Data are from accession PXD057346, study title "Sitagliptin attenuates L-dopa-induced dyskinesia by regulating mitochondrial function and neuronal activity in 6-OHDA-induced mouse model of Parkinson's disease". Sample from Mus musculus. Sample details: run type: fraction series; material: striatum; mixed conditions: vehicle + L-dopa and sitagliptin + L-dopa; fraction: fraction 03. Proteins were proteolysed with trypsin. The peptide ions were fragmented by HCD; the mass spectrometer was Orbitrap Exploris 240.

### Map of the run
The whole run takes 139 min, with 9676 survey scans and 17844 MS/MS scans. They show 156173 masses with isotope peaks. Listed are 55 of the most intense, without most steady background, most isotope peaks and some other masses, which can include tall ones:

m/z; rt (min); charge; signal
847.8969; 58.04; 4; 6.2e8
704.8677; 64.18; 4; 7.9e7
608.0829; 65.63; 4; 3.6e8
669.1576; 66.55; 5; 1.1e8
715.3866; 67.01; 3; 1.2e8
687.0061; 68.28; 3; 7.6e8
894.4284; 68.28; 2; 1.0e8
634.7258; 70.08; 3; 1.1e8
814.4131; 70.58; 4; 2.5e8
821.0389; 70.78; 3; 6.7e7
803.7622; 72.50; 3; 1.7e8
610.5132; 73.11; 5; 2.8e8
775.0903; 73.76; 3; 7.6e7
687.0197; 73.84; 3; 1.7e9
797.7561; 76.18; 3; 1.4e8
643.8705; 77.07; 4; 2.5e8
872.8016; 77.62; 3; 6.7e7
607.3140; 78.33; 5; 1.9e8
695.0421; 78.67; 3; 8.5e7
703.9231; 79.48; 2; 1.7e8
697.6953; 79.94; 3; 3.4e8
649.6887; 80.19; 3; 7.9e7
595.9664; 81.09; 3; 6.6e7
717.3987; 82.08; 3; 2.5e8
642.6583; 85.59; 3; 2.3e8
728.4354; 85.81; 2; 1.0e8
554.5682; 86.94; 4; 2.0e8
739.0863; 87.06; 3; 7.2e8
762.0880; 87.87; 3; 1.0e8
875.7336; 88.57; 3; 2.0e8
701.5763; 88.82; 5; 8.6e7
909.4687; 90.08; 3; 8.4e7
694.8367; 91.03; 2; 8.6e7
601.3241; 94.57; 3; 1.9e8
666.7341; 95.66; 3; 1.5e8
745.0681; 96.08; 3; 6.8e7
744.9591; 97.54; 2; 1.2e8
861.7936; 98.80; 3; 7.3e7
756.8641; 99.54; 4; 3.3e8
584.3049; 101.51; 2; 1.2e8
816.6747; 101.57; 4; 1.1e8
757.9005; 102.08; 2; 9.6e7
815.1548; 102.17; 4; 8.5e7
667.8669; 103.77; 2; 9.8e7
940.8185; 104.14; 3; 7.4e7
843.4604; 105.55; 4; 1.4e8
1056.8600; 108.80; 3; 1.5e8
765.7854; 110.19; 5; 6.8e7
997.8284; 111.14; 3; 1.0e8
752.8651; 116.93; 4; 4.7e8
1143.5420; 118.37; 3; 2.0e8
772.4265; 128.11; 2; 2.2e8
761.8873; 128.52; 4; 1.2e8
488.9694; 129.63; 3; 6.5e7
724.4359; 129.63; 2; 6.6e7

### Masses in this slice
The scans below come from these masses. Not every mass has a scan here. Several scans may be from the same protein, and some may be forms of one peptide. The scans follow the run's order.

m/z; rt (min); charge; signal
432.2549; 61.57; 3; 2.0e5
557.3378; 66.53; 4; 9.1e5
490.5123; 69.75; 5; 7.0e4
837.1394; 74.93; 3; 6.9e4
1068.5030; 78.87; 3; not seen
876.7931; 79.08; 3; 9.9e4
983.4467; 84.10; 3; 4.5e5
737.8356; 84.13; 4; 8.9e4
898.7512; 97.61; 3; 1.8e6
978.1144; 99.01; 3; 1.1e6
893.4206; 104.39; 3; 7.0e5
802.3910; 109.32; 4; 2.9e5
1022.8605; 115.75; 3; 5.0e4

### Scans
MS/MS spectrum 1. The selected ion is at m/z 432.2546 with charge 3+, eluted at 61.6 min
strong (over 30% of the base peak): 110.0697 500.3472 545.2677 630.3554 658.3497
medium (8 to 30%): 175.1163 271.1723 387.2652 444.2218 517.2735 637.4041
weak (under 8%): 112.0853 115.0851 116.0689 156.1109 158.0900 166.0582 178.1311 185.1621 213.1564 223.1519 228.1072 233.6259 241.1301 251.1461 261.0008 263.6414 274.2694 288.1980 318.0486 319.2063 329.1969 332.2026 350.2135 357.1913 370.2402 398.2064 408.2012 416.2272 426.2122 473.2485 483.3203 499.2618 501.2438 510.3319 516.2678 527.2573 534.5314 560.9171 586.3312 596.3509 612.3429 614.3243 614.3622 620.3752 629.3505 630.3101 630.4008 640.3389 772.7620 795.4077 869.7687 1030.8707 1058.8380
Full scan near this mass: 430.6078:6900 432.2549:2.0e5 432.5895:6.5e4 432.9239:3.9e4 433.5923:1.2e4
Interpreted peaks: 110.0697 (immonium H) | 112.0853 (immonium R-NH3) | 158.0900 (y1-NH3+) | 175.1163 (y1+) | 185.1621 (IV-CO internal) | 213.1564 (IV internal) | 223.1519 (HI-CO internal) | 251.1461 (HI internal) | 271.1723 (y2-NH3+) | 288.1980 (y2+) | 319.2063 (y5++) | 350.2135 (HIV internal) | 370.2402 (y3-NH3+) | 387.2652 (y3+) | 398.2064 (b5++) | 483.3203 (y4-NH3+) | 500.3472 (y4+) | 620.3752 (y5-NH3+) | 630.3554 (a4+) | 637.4041 (y5+) | 640.3389 (b4-H2O+) | 658.3497 (b4+) | 795.4077 (b5+)
Rank 1: [TMT6plex]-LDEAHIVLR, likely

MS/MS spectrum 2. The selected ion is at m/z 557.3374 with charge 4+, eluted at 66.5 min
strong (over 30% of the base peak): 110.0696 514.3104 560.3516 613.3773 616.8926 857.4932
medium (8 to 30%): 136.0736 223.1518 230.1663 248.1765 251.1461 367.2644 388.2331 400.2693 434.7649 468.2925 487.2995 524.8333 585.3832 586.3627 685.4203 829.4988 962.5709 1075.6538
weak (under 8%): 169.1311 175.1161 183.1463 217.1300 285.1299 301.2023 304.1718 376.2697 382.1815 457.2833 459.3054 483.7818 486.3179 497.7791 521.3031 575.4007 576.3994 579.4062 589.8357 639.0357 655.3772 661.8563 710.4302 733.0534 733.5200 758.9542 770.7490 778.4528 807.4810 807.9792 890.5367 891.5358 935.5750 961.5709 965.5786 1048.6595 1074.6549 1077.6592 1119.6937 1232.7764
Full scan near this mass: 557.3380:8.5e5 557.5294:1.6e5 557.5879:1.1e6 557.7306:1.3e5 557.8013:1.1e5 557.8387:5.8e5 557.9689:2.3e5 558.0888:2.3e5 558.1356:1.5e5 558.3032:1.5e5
Interpreted peaks: 110.0696 (immonium H) | 223.1518 (HL-CO internal) | 230.1663 (intact tag) | 251.1461 (HL internal) | 285.1299 (FH internal) | 301.2023 (b1+) | 367.2644 (y2++) | 376.2697 (y1+) | 382.1815 (PFH internal) | 400.2693 (b2+) | 457.2833 (y8+++) | 468.2925 (y4++) | 486.3179 (a3+) | 497.7791 (b7++) | 514.3104 (b3+) | 524.8333 (y5++) | 560.3516 (y6++) | 585.3832 (a4+) | 589.8357 (b9++) | 613.3773 (b4+) | 616.8926 (y7++) | 685.4203 (y8++) | 710.4302 (b5+) | 733.5200 (y2+) | 758.9542 (y9++) | 807.4810 (y10++) | 807.9792 (y10++ M+1) | 829.4988 (a6+) | 857.4932 (b6+) | 935.5750 (y4+) | 1048.6595 (y5+) | 1119.6937 (y6+) | 1232.7764 (y7+)
Rank 1: [TMT6plex]-AVNVPFHLALSDK[TMT6plex]K[TMT6plex], near certain

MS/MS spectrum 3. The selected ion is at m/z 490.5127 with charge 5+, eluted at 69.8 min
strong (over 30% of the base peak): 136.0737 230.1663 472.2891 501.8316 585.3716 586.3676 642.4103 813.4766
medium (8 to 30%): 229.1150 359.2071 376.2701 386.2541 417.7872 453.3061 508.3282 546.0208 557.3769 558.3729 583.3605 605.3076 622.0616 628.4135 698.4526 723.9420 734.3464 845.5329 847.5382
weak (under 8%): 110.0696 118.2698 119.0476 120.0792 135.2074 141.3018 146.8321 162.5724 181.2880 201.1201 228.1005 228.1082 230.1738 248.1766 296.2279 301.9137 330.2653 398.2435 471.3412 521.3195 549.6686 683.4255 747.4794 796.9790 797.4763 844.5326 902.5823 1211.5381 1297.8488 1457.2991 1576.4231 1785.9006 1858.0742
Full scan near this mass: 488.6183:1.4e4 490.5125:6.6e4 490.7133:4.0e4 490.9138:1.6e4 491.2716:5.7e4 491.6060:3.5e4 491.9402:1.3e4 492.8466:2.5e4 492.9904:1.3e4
Interpreted peaks: 136.0737 (immonium Y) | 201.1201 (LD-CO internal) | 229.1150 (LD internal) | 230.1663 (intact tag) | 359.2071 (b1+) | 376.2701 (y1+) | 417.7872 (y3++) | 453.3061 (y4++) | 471.3412 (IK[TMT6plex] internal) | 472.2891 (b2+) | 501.8316 (y5++) | 508.3282 (y7+++) | 521.3195 (K[TMT6plex]Y internal) | 546.0208 (y8+++) | 557.3769 (a3+) | 583.3605 (y6++) | 585.3716 (b3+) | 586.3676 (DIK[TMT6plex] internal) | 622.0616 (y10+++) | 642.4103 (b7++) | 698.4526 (b4+) | 723.9420 (b8++) | 813.4766 (b5+)
Rank 1: [TMT6plex]-ELILDIK[TMT6plex]YPATK[TMT6plex]K[TMT6plex], near certain

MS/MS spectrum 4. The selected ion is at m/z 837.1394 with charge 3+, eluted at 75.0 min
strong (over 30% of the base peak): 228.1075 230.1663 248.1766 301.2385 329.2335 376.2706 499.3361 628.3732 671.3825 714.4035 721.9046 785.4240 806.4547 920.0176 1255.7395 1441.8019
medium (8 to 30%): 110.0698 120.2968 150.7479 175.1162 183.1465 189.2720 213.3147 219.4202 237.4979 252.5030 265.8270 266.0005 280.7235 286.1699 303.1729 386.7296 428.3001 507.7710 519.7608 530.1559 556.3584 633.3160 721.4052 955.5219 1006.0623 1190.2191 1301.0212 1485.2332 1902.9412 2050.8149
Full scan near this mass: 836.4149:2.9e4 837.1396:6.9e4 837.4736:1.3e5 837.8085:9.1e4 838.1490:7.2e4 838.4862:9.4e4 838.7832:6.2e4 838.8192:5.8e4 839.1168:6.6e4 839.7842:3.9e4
Interpreted peaks: 175.1162 (y1+) | 230.1663 (intact tag) | 301.2385 (a1+) | 329.2335 (b1+) | 428.3001 (b2+) | 499.3361 (b3+) | 556.3584 (b4+) | 628.3732 (y9++) | 671.3825 (b5+) | 714.4035 (y6+) | 721.4052 (y11++) | 721.9046 (y11++ M+1) | 785.4240 (b6+) | 806.4547 (y13++) | 920.0176 (y15++) | 955.5219 (b8+) | 1255.7395 (y9+) | 1441.8019 (y11+)
Rank 1: [TMT6plex]-VVAGN[Deamidated]NIGIGEPSK[TMT6plex]PSELLR, near certain

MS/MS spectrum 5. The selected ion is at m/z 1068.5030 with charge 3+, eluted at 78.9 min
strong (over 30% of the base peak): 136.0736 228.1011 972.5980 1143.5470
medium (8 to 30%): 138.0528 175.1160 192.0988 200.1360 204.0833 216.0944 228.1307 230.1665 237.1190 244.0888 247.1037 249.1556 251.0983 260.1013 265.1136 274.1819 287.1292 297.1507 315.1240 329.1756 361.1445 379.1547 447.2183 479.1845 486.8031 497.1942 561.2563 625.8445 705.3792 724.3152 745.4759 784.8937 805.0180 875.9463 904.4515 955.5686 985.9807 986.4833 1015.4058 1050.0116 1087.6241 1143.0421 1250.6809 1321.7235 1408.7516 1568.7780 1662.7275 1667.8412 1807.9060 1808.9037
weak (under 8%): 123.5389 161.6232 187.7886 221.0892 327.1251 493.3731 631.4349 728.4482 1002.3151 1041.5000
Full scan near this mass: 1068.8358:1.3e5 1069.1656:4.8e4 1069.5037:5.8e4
Interpreted peaks: 136.0736 (immonium Y) | 175.1160 (y1+) | 200.1360 (NL-CO internal) | 216.0944 (TN internal) | 221.0892 (YG internal) | 228.1307 (NL internal) | 230.1665 (intact tag) | 237.1190 (a2+) | 244.0888 (GEG internal) | 247.1037 (b2-H2O+) | 251.0983 (SY internal) | 260.1013 (VC[Carbamidomethyl] internal) | 265.1136 (b2+) | 274.1819 (y2+) | 315.1240 (GEGA internal) | 329.1756 (TNL internal) | 361.1445 (b3-H2O+) | 379.1547 (b3+) | 486.8031 (y6++) | 561.2563 (b5-H2O+) | 625.8445 (y8++) | 631.4349 (y3+) | 724.3152 (b6-H2O+) | 728.4482 (y4-NH3+) | 745.4759 (y4+) | 784.8937 (y11++) | 955.5686 (y6-NH3+) | 972.5980 (y6+) | 1087.6241 (y7+) | 1250.6809 (y8+) | 1321.7235 (y9+) | 1408.7516 (y10+) | 1568.7780 (y11+) | 1667.8412 (y12+) | 1807.9060 (y14-CH4SO+) | 1808.9037 (y14-CH4SO+ M+1)
Rank 1: YTNLSYIGEGAYGM[Oxidation]VC[Carbamidomethyl]SAYDNLNK[TMT6plex]VR, near certain

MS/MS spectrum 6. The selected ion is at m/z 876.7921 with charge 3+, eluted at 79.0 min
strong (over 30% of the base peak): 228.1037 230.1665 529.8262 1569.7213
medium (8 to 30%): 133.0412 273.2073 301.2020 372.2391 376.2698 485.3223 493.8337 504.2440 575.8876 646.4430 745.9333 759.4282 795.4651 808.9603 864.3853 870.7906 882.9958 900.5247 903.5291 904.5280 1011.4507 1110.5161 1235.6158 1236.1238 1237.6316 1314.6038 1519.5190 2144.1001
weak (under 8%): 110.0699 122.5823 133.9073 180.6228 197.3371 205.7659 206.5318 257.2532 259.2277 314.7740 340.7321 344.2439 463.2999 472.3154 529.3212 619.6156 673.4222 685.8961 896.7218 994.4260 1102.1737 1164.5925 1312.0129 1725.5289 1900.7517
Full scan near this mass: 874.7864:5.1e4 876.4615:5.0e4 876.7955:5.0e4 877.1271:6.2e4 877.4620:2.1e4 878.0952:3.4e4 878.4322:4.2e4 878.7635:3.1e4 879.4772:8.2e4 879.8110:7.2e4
Interpreted peaks: 133.0412 (immonium C(cam)) | 230.1665 (intact tag) | 273.2073 (a1+) | 301.2020 (b1+) | 344.2439 (a2+) | 372.2391 (b2+) | 472.3154 (b5++) | 485.3223 (b3+) | 504.2440 (y5+) | 529.8262 (b6++) | 685.8961 (b10++) | 759.4282 (b11++) | 808.9603 (b12++) | 864.3853 (y8+) | 870.7906 (prec-NH3+++) | 994.4260 (y9-NH3+) | 1011.4507 (y9+) | 1110.5161 (y10+) | 1314.6038 (y12+) | 1569.7213 (y15+)
Rank 1: [TMT6plex]-AALTK[TMT6plex]DPGTGFVFSC[Carbamidomethyl]LSGQGR at M+1, near certain

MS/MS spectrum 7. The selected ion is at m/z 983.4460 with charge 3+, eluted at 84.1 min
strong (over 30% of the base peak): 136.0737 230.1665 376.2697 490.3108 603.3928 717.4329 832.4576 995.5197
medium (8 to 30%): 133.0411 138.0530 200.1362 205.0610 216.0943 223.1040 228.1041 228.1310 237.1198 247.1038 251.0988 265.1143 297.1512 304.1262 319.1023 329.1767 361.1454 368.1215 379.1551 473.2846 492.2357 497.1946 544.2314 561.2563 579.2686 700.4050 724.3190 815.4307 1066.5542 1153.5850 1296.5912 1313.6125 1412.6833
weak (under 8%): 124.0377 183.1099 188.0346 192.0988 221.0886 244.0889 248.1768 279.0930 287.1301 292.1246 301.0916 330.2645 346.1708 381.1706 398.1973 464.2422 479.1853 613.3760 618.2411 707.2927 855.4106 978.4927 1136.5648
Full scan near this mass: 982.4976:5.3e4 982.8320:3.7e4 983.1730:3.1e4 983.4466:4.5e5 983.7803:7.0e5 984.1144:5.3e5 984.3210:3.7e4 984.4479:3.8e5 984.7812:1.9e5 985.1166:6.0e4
Compared with scan 5, this peptide measures about 255.17 Da lighter. Shared peaks include scan 5's b2+ and b3+. Shifted by that mass: that scan's y3+ to 376.2697 (y1+ here), y4+ to 490.3108 (y2+ here), y6+ to 717.4329 (y4+ here), y7+ to 832.4576 (y5+ here), y8+ to 995.5197 (y6+ here).
Interpreted peaks: 133.0411 (immonium C(cam)) | 136.0737 (immonium Y) | 200.1362 (NL-CO internal) | 205.0610 (GM[Oxidation] internal) | 216.0943 (TN internal) | 221.0886 (YG internal) | 223.1040 (SY-CO internal) | 228.1310 (NL internal) | 230.1665 (intact tag) | 237.1198 (a2+) | 244.0889 (GEG internal) | 247.1038 (b2-H2O+) | 251.0988 (SY internal) | 265.1143 (b2+) | 279.0930 (YD internal) | 292.1246 (GAY internal) | 301.0916 (C[Carbamidomethyl]SA-H2O internal) | 304.1262 (GM[Oxidation]V internal) | 319.1023 (C[Carbamidomethyl]SA internal) | 329.1767 (TNL internal) | 361.1454 (b3-H2O+) | 368.1215 (YGM[Oxidation] internal) | 376.2697 (y1+) | 379.1551 (b3+) | 464.2422 (a4+) | 473.2846 (y2-NH3+) | 490.3108 (y2+) | 492.2357 (b4+) | 561.2563 (b5-H2O+) | 579.2686 (b5+) | 603.3928 (y3+) | 700.4050 (y4-NH3+) | 717.4329 (y4+) | 724.3190 (b6-H2O+) | 815.4307 (y5-NH3+) | 832.4576 (y5+) | 855.4106 (b7+) | 978.4927 (y6-NH3+) | 995.5197 (y6+) | 1066.5542 (y7+) | 1136.5648 (y8-NH3+) | 1153.5850 (y8+) | 1296.5912 (y9-NH3+) | 1313.6125 (y9+) | 1412.6833 (y10+)
Rank 1: YTNLSYIGEGAYGM[Oxidation]VC[Carbamidomethyl]SAYDNLNK[TMT6plex], near certain

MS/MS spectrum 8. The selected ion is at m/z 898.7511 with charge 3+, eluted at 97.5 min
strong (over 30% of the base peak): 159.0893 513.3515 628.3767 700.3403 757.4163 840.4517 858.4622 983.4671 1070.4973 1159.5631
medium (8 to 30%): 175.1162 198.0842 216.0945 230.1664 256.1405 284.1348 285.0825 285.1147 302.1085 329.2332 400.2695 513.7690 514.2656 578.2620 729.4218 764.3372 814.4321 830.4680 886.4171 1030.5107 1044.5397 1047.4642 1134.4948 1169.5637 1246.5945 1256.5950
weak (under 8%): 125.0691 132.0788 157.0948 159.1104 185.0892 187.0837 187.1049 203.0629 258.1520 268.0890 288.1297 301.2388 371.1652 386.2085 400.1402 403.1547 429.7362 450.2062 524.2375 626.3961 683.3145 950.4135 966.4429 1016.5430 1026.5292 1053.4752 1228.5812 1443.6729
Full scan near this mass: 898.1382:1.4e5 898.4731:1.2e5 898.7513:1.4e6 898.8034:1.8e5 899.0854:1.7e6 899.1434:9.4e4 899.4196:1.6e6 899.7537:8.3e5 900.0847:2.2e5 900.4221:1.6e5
Interpreted peaks: 157.0948 (SP-CO internal) | 159.0893 (immonium W) | 159.1104 (SV-CO internal) | 175.1162 (y1+) | 185.0892 (SP internal) | 187.1049 (SV internal) | 198.0842 (SQ-H2O internal) | 203.0629 (DS internal) | 216.0945 (SQ internal) | 230.1664 (intact tag) | 256.1405 (PW-CO internal) | 258.1520 (y2-CH4SO+) | 284.1348 (PW internal) | 288.1297 (TW internal) | 301.2388 (a1+) | 302.1085 (WD internal) | 329.2332 (b1+) | 371.1652 (SPW internal) | 386.2085 (y3-CH4SO+) | 400.2695 (b2+) | 403.1547 (TWD internal) | 450.2062 (y3+) | 513.3515 (b3+) | 514.2656 (y4-CH4SO+) | 524.2375 (y7++) | 578.2620 (y4+) | 628.3767 (b4+) | 700.3403 (y5-CH4SO+) | 729.4218 (a5+) | 757.4163 (b5+) | 764.3372 (y5+) | 830.4680 (a6+) | 840.4517 (b6-H2O+) | 858.4622 (b6+) | 886.4171 (y6-CH4SO+) | 950.4135 (y6+) | 983.4671 (y7-CH4SO+) | 1016.5430 (a7+) | 1026.5292 (b7-H2O+) | 1044.5397 (b7+) | 1047.4642 (y7+) | 1070.4973 (y8-CH4SO+) | 1134.4948 (y8+) | 1159.5631 (b8+) | 1169.5637 (y9-CH4SO+) | 1228.5812 (b9-H2O+) | 1246.5945 (b9+) | 1256.5950 (y10-CH4SO+) | 1443.6729 (b11-H2O+)
Rank 1: [TMT6plex]-VAIDETWDSQSVSPWWQQM[Oxidation]R, near certain

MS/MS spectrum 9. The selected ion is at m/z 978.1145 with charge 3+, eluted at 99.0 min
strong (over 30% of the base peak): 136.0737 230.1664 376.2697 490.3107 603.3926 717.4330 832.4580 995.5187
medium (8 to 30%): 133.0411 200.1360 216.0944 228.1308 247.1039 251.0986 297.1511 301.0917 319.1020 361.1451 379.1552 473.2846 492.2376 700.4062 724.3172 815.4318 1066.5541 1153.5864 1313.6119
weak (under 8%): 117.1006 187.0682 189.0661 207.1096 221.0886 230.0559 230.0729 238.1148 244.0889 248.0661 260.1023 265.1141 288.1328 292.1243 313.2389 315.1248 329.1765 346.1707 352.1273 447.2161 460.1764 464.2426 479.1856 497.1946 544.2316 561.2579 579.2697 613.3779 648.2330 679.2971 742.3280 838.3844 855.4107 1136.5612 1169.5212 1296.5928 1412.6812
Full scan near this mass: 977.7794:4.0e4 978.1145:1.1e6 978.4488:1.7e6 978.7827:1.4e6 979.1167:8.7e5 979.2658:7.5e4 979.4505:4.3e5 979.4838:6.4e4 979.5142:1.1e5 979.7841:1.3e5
Compared with scan 7, this peptide measures about 15.99 Da lighter. The peaks in common include that scan's y3+, y4+, y5+, y6+, y7+, y8+, y9+ and y10+.
Interpreted peaks: 133.0411 (immonium C(cam)) | 136.0737 (immonium Y) | 187.0682 (GE internal) | 189.0661 (GM internal) | 200.1360 (NL-CO internal) | 216.0944 (TN internal) | 221.0886 (YG internal) | 228.1308 (NL internal) | 230.0559 (C[Carbamidomethyl]S-H2O internal) | 230.0729 (DN internal) | 230.1664 (intact tag) | 244.0889 (GEG internal) | 247.1039 (b2-H2O+) | 248.0661 (C[Carbamidomethyl]S internal) | 251.0986 (SY internal) | 260.1023 (VC[Carbamidomethyl] internal) | 265.1141 (b2+) | 288.1328 (GMV internal) | 292.1243 (GAY internal) | 301.0917 (C[Carbamidomethyl]SA-H2O internal) | 315.1248 (GEGA internal) | 319.1020 (C[Carbamidomethyl]SA internal) | 329.1765 (TNL internal) | 352.1273 (YGM internal) | 361.1451 (b3-H2O+) | 376.2697 (y1+) | 379.1552 (b3+) | 464.2426 (a4+) | 473.2846 (y2-NH3+) | 490.3107 (y2+) | 492.2376 (b4+) | 561.2579 (b5-H2O+) | 579.2697 (b5+) | 603.3926 (y3+) | 700.4062 (y4-NH3+) | 717.4330 (y4+) | 724.3172 (b6-H2O+) | 742.3280 (b6+) | 815.4318 (y5-NH3+) | 832.4580 (y5+) | 838.3844 (b7-NH3+) | 855.4107 (b7+) | 995.5187 (y6+) | 1066.5541 (y7+) | 1136.5612 (y8-NH3+) | 1153.5864 (y8+) | 1169.5212 (b11+) | 1296.5928 (y9-NH3+) | 1313.6119 (y9+) | 1412.6812 (y10+)
Rank 1: YTNLSYIGEGAYGMVC[Carbamidomethyl]SAYDNLNK[TMT6plex], near certain

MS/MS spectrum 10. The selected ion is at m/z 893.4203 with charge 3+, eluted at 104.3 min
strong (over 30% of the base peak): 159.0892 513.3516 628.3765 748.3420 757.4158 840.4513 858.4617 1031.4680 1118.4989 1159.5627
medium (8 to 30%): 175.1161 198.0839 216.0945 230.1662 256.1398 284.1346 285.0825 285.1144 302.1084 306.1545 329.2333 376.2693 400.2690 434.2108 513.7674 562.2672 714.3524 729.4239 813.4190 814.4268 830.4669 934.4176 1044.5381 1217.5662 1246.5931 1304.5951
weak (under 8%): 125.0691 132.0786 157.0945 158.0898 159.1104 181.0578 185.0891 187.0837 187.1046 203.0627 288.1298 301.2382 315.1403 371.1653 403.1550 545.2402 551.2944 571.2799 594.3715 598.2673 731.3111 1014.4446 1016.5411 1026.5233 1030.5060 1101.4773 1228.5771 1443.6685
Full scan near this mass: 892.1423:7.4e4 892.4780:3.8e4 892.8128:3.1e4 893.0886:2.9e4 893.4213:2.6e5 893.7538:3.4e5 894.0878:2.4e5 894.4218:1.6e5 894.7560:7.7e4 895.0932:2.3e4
Relative to scan 8, this peptide measures about 15.99 Da lighter. Recurring here: scan 8's b3+, b4+, b5+, b6+, b7+, b8+, b9+ and y1+. Shifted by that mass: that scan's y3+ to 434.2108, y4+ to 562.2672, y5+ to 748.3420, y6+ to 934.4176, y7+ to 1031.4680.
Interpreted peaks: 157.0945 (SP-CO internal) | 158.0898 (y1-NH3+) | 159.0892 (immonium W) | 159.1104 (SV-CO internal) | 175.1161 (y1+) | 185.0891 (SP internal) | 187.1046 (SV internal) | 198.0839 (SQ-H2O internal) | 203.0627 (DS internal) | 216.0945 (SQ internal) | 230.1662 (intact tag) | 256.1398 (PW-CO internal) | 284.1346 (PW internal) | 288.1298 (TW internal) | 301.2382 (a1+) | 302.1084 (WD internal) | 306.1545 (y2+) | 315.1403 (WQ internal) | 329.2333 (b1+) | 371.1653 (SPW internal) | 400.2690 (b2+) | 403.1550 (TWD internal) | 434.2108 (y3+) | 513.3516 (b3+) | 545.2402 (y4-NH3+) | 562.2672 (y4+) | 598.2673 (PWWQ internal) | 628.3765 (b4+) | 729.4239 (a5+) | 731.3111 (y5-NH3+) | 748.3420 (y5+) | 757.4158 (b5+) | 830.4669 (a6+) | 840.4513 (b6-H2O+) | 858.4617 (b6+) | 934.4176 (y6+) | 1014.4446 (y7-NH3+) | 1016.5411 (a7+) | 1026.5233 (b7-H2O+) | 1031.4680 (y7+) | 1044.5381 (b7+) | 1101.4773 (y8-NH3+) | 1118.4989 (y8+) | 1159.5627 (b8+) | 1217.5662 (y9+) | 1228.5771 (b9-H2O+) | 1246.5931 (b9+) | 1304.5951 (y10+) | 1443.6685 (b11-H2O+)
Rank 1: [TMT6plex]-VAIDETWDSQSVSPWWQQMR, near certain

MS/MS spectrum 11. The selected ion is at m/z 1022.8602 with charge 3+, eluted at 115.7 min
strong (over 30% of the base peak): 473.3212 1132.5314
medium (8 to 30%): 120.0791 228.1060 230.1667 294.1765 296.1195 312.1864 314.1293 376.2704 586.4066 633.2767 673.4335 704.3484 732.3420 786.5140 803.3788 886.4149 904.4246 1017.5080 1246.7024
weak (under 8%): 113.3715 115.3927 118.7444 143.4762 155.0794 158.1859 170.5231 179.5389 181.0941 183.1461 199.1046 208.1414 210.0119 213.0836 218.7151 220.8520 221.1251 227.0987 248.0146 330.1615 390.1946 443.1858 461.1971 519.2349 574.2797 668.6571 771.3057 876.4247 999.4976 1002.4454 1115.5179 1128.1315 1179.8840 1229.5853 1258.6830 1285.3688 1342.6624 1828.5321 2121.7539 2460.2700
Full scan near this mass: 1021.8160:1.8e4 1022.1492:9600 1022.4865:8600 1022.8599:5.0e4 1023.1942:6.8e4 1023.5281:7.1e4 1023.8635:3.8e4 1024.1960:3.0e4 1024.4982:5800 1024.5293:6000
Interpreted peaks: 120.0791 (immonium F) | 181.0941 (TP-H2O internal) | 199.1046 (TP internal) | 213.0836 (DP internal) | 227.0987 (PE internal) | 230.1667 (intact tag) | 294.1765 (PIT-H2O internal) | 296.1195 (PES-H2O internal) | 312.1864 (PIT internal) | 314.1293 (PES internal) | 330.1615 (TLD internal) | 376.2704 (y1+) | 390.1946 (b1+) | 461.1971 (PESF internal) | 473.3212 (y2+) | 519.2349 (b2+) | 574.2797 (PESFI internal) | 586.4066 (y3+) | 633.2767 (b3+) | 673.4335 (y4+) | 704.3484 (a4+) | 732.3420 (b4+) | 786.5140 (y5+) | 803.3788 (b5+) | 876.4247 (a6+) | 886.4149 (b6-H2O+) | 904.4246 (b6+) | 999.4976 (b7-H2O+) | 1017.5080 (b7+) | 1132.5314 (b8+) | 1229.5853 (b9+) | 1246.7024 (y9+) | 1342.6624 (b10+)
Rank 1: [TMT6plex]-C[Carbamidomethyl]ENVATLDPITFETPESFISLPK[TMT6plex], near certain

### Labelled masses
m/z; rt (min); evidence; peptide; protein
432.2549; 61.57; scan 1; [TMT6plex]-LDEAHIVLR (uncertain); -
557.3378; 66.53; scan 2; [TMT6plex]-AVNVPFHLALSDK[TMT6plex]K[TMT6plex]; Rab3gap2
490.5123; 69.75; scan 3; [TMT6plex]-ELILDIK[TMT6plex]YPATK[TMT6plex]K[TMT6plex]; Rab3gap2
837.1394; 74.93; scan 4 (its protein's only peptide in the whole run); [TMT6plex]-VVAGN[Deamidated]NIGIGEPSK[TMT6plex]PSELLR; Cntn6 (rests on one peptide)
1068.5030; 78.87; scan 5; YTNLSYIGEGAYGM[Oxidation]VC[Carbamidomethyl]SAYDNLNK[TMT6plex]VR; Mapk1
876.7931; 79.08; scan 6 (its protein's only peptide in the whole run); [TMT6plex]-AALTK[TMT6plex]DPGTGFVFSC[Carbamidomethyl]LSGQGR at M+1; Pald1 (rests on one peptide)
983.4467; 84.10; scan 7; YTNLSYIGEGAYGM[Oxidation]VC[Carbamidomethyl]SAYDNLNK[TMT6plex]; Mapk1
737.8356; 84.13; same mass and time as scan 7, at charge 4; YTNLSYIGEGAYGM[Oxidation]VC[Carbamidomethyl]SAYDNLNK[TMT6plex]; Mapk1
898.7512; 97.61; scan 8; [TMT6plex]-VAIDETWDSQSVSPWWQQM[Oxidation]R; Rab3gap2
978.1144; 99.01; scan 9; YTNLSYIGEGAYGMVC[Carbamidomethyl]SAYDNLNK[TMT6plex]; Mapk1
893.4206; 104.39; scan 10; [TMT6plex]-VAIDETWDSQSVSPWWQQMR; Rab3gap2
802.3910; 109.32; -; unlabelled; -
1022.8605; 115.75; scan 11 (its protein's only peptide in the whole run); [TMT6plex]-C[Carbamidomethyl]ENVATLDPITFETPESFISLPK[TMT6plex]; Nrxn1 (rests on one peptide)

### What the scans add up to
- Scans 2, 3, 8 and 10: 3 peptides of Rab3 GTPase-activating protein non-catalytic subunit (Rab3gap2, Q8BMG7). These scans cover residues 532-545, 578-590 and 804-823 of its 1366 residues.
- Scans 5, 7 and 9: 2 peptides of Mitogen-activated protein kinase 1 (Mapk1, P63085). These scans cover residues 23-48 of its 358 residues.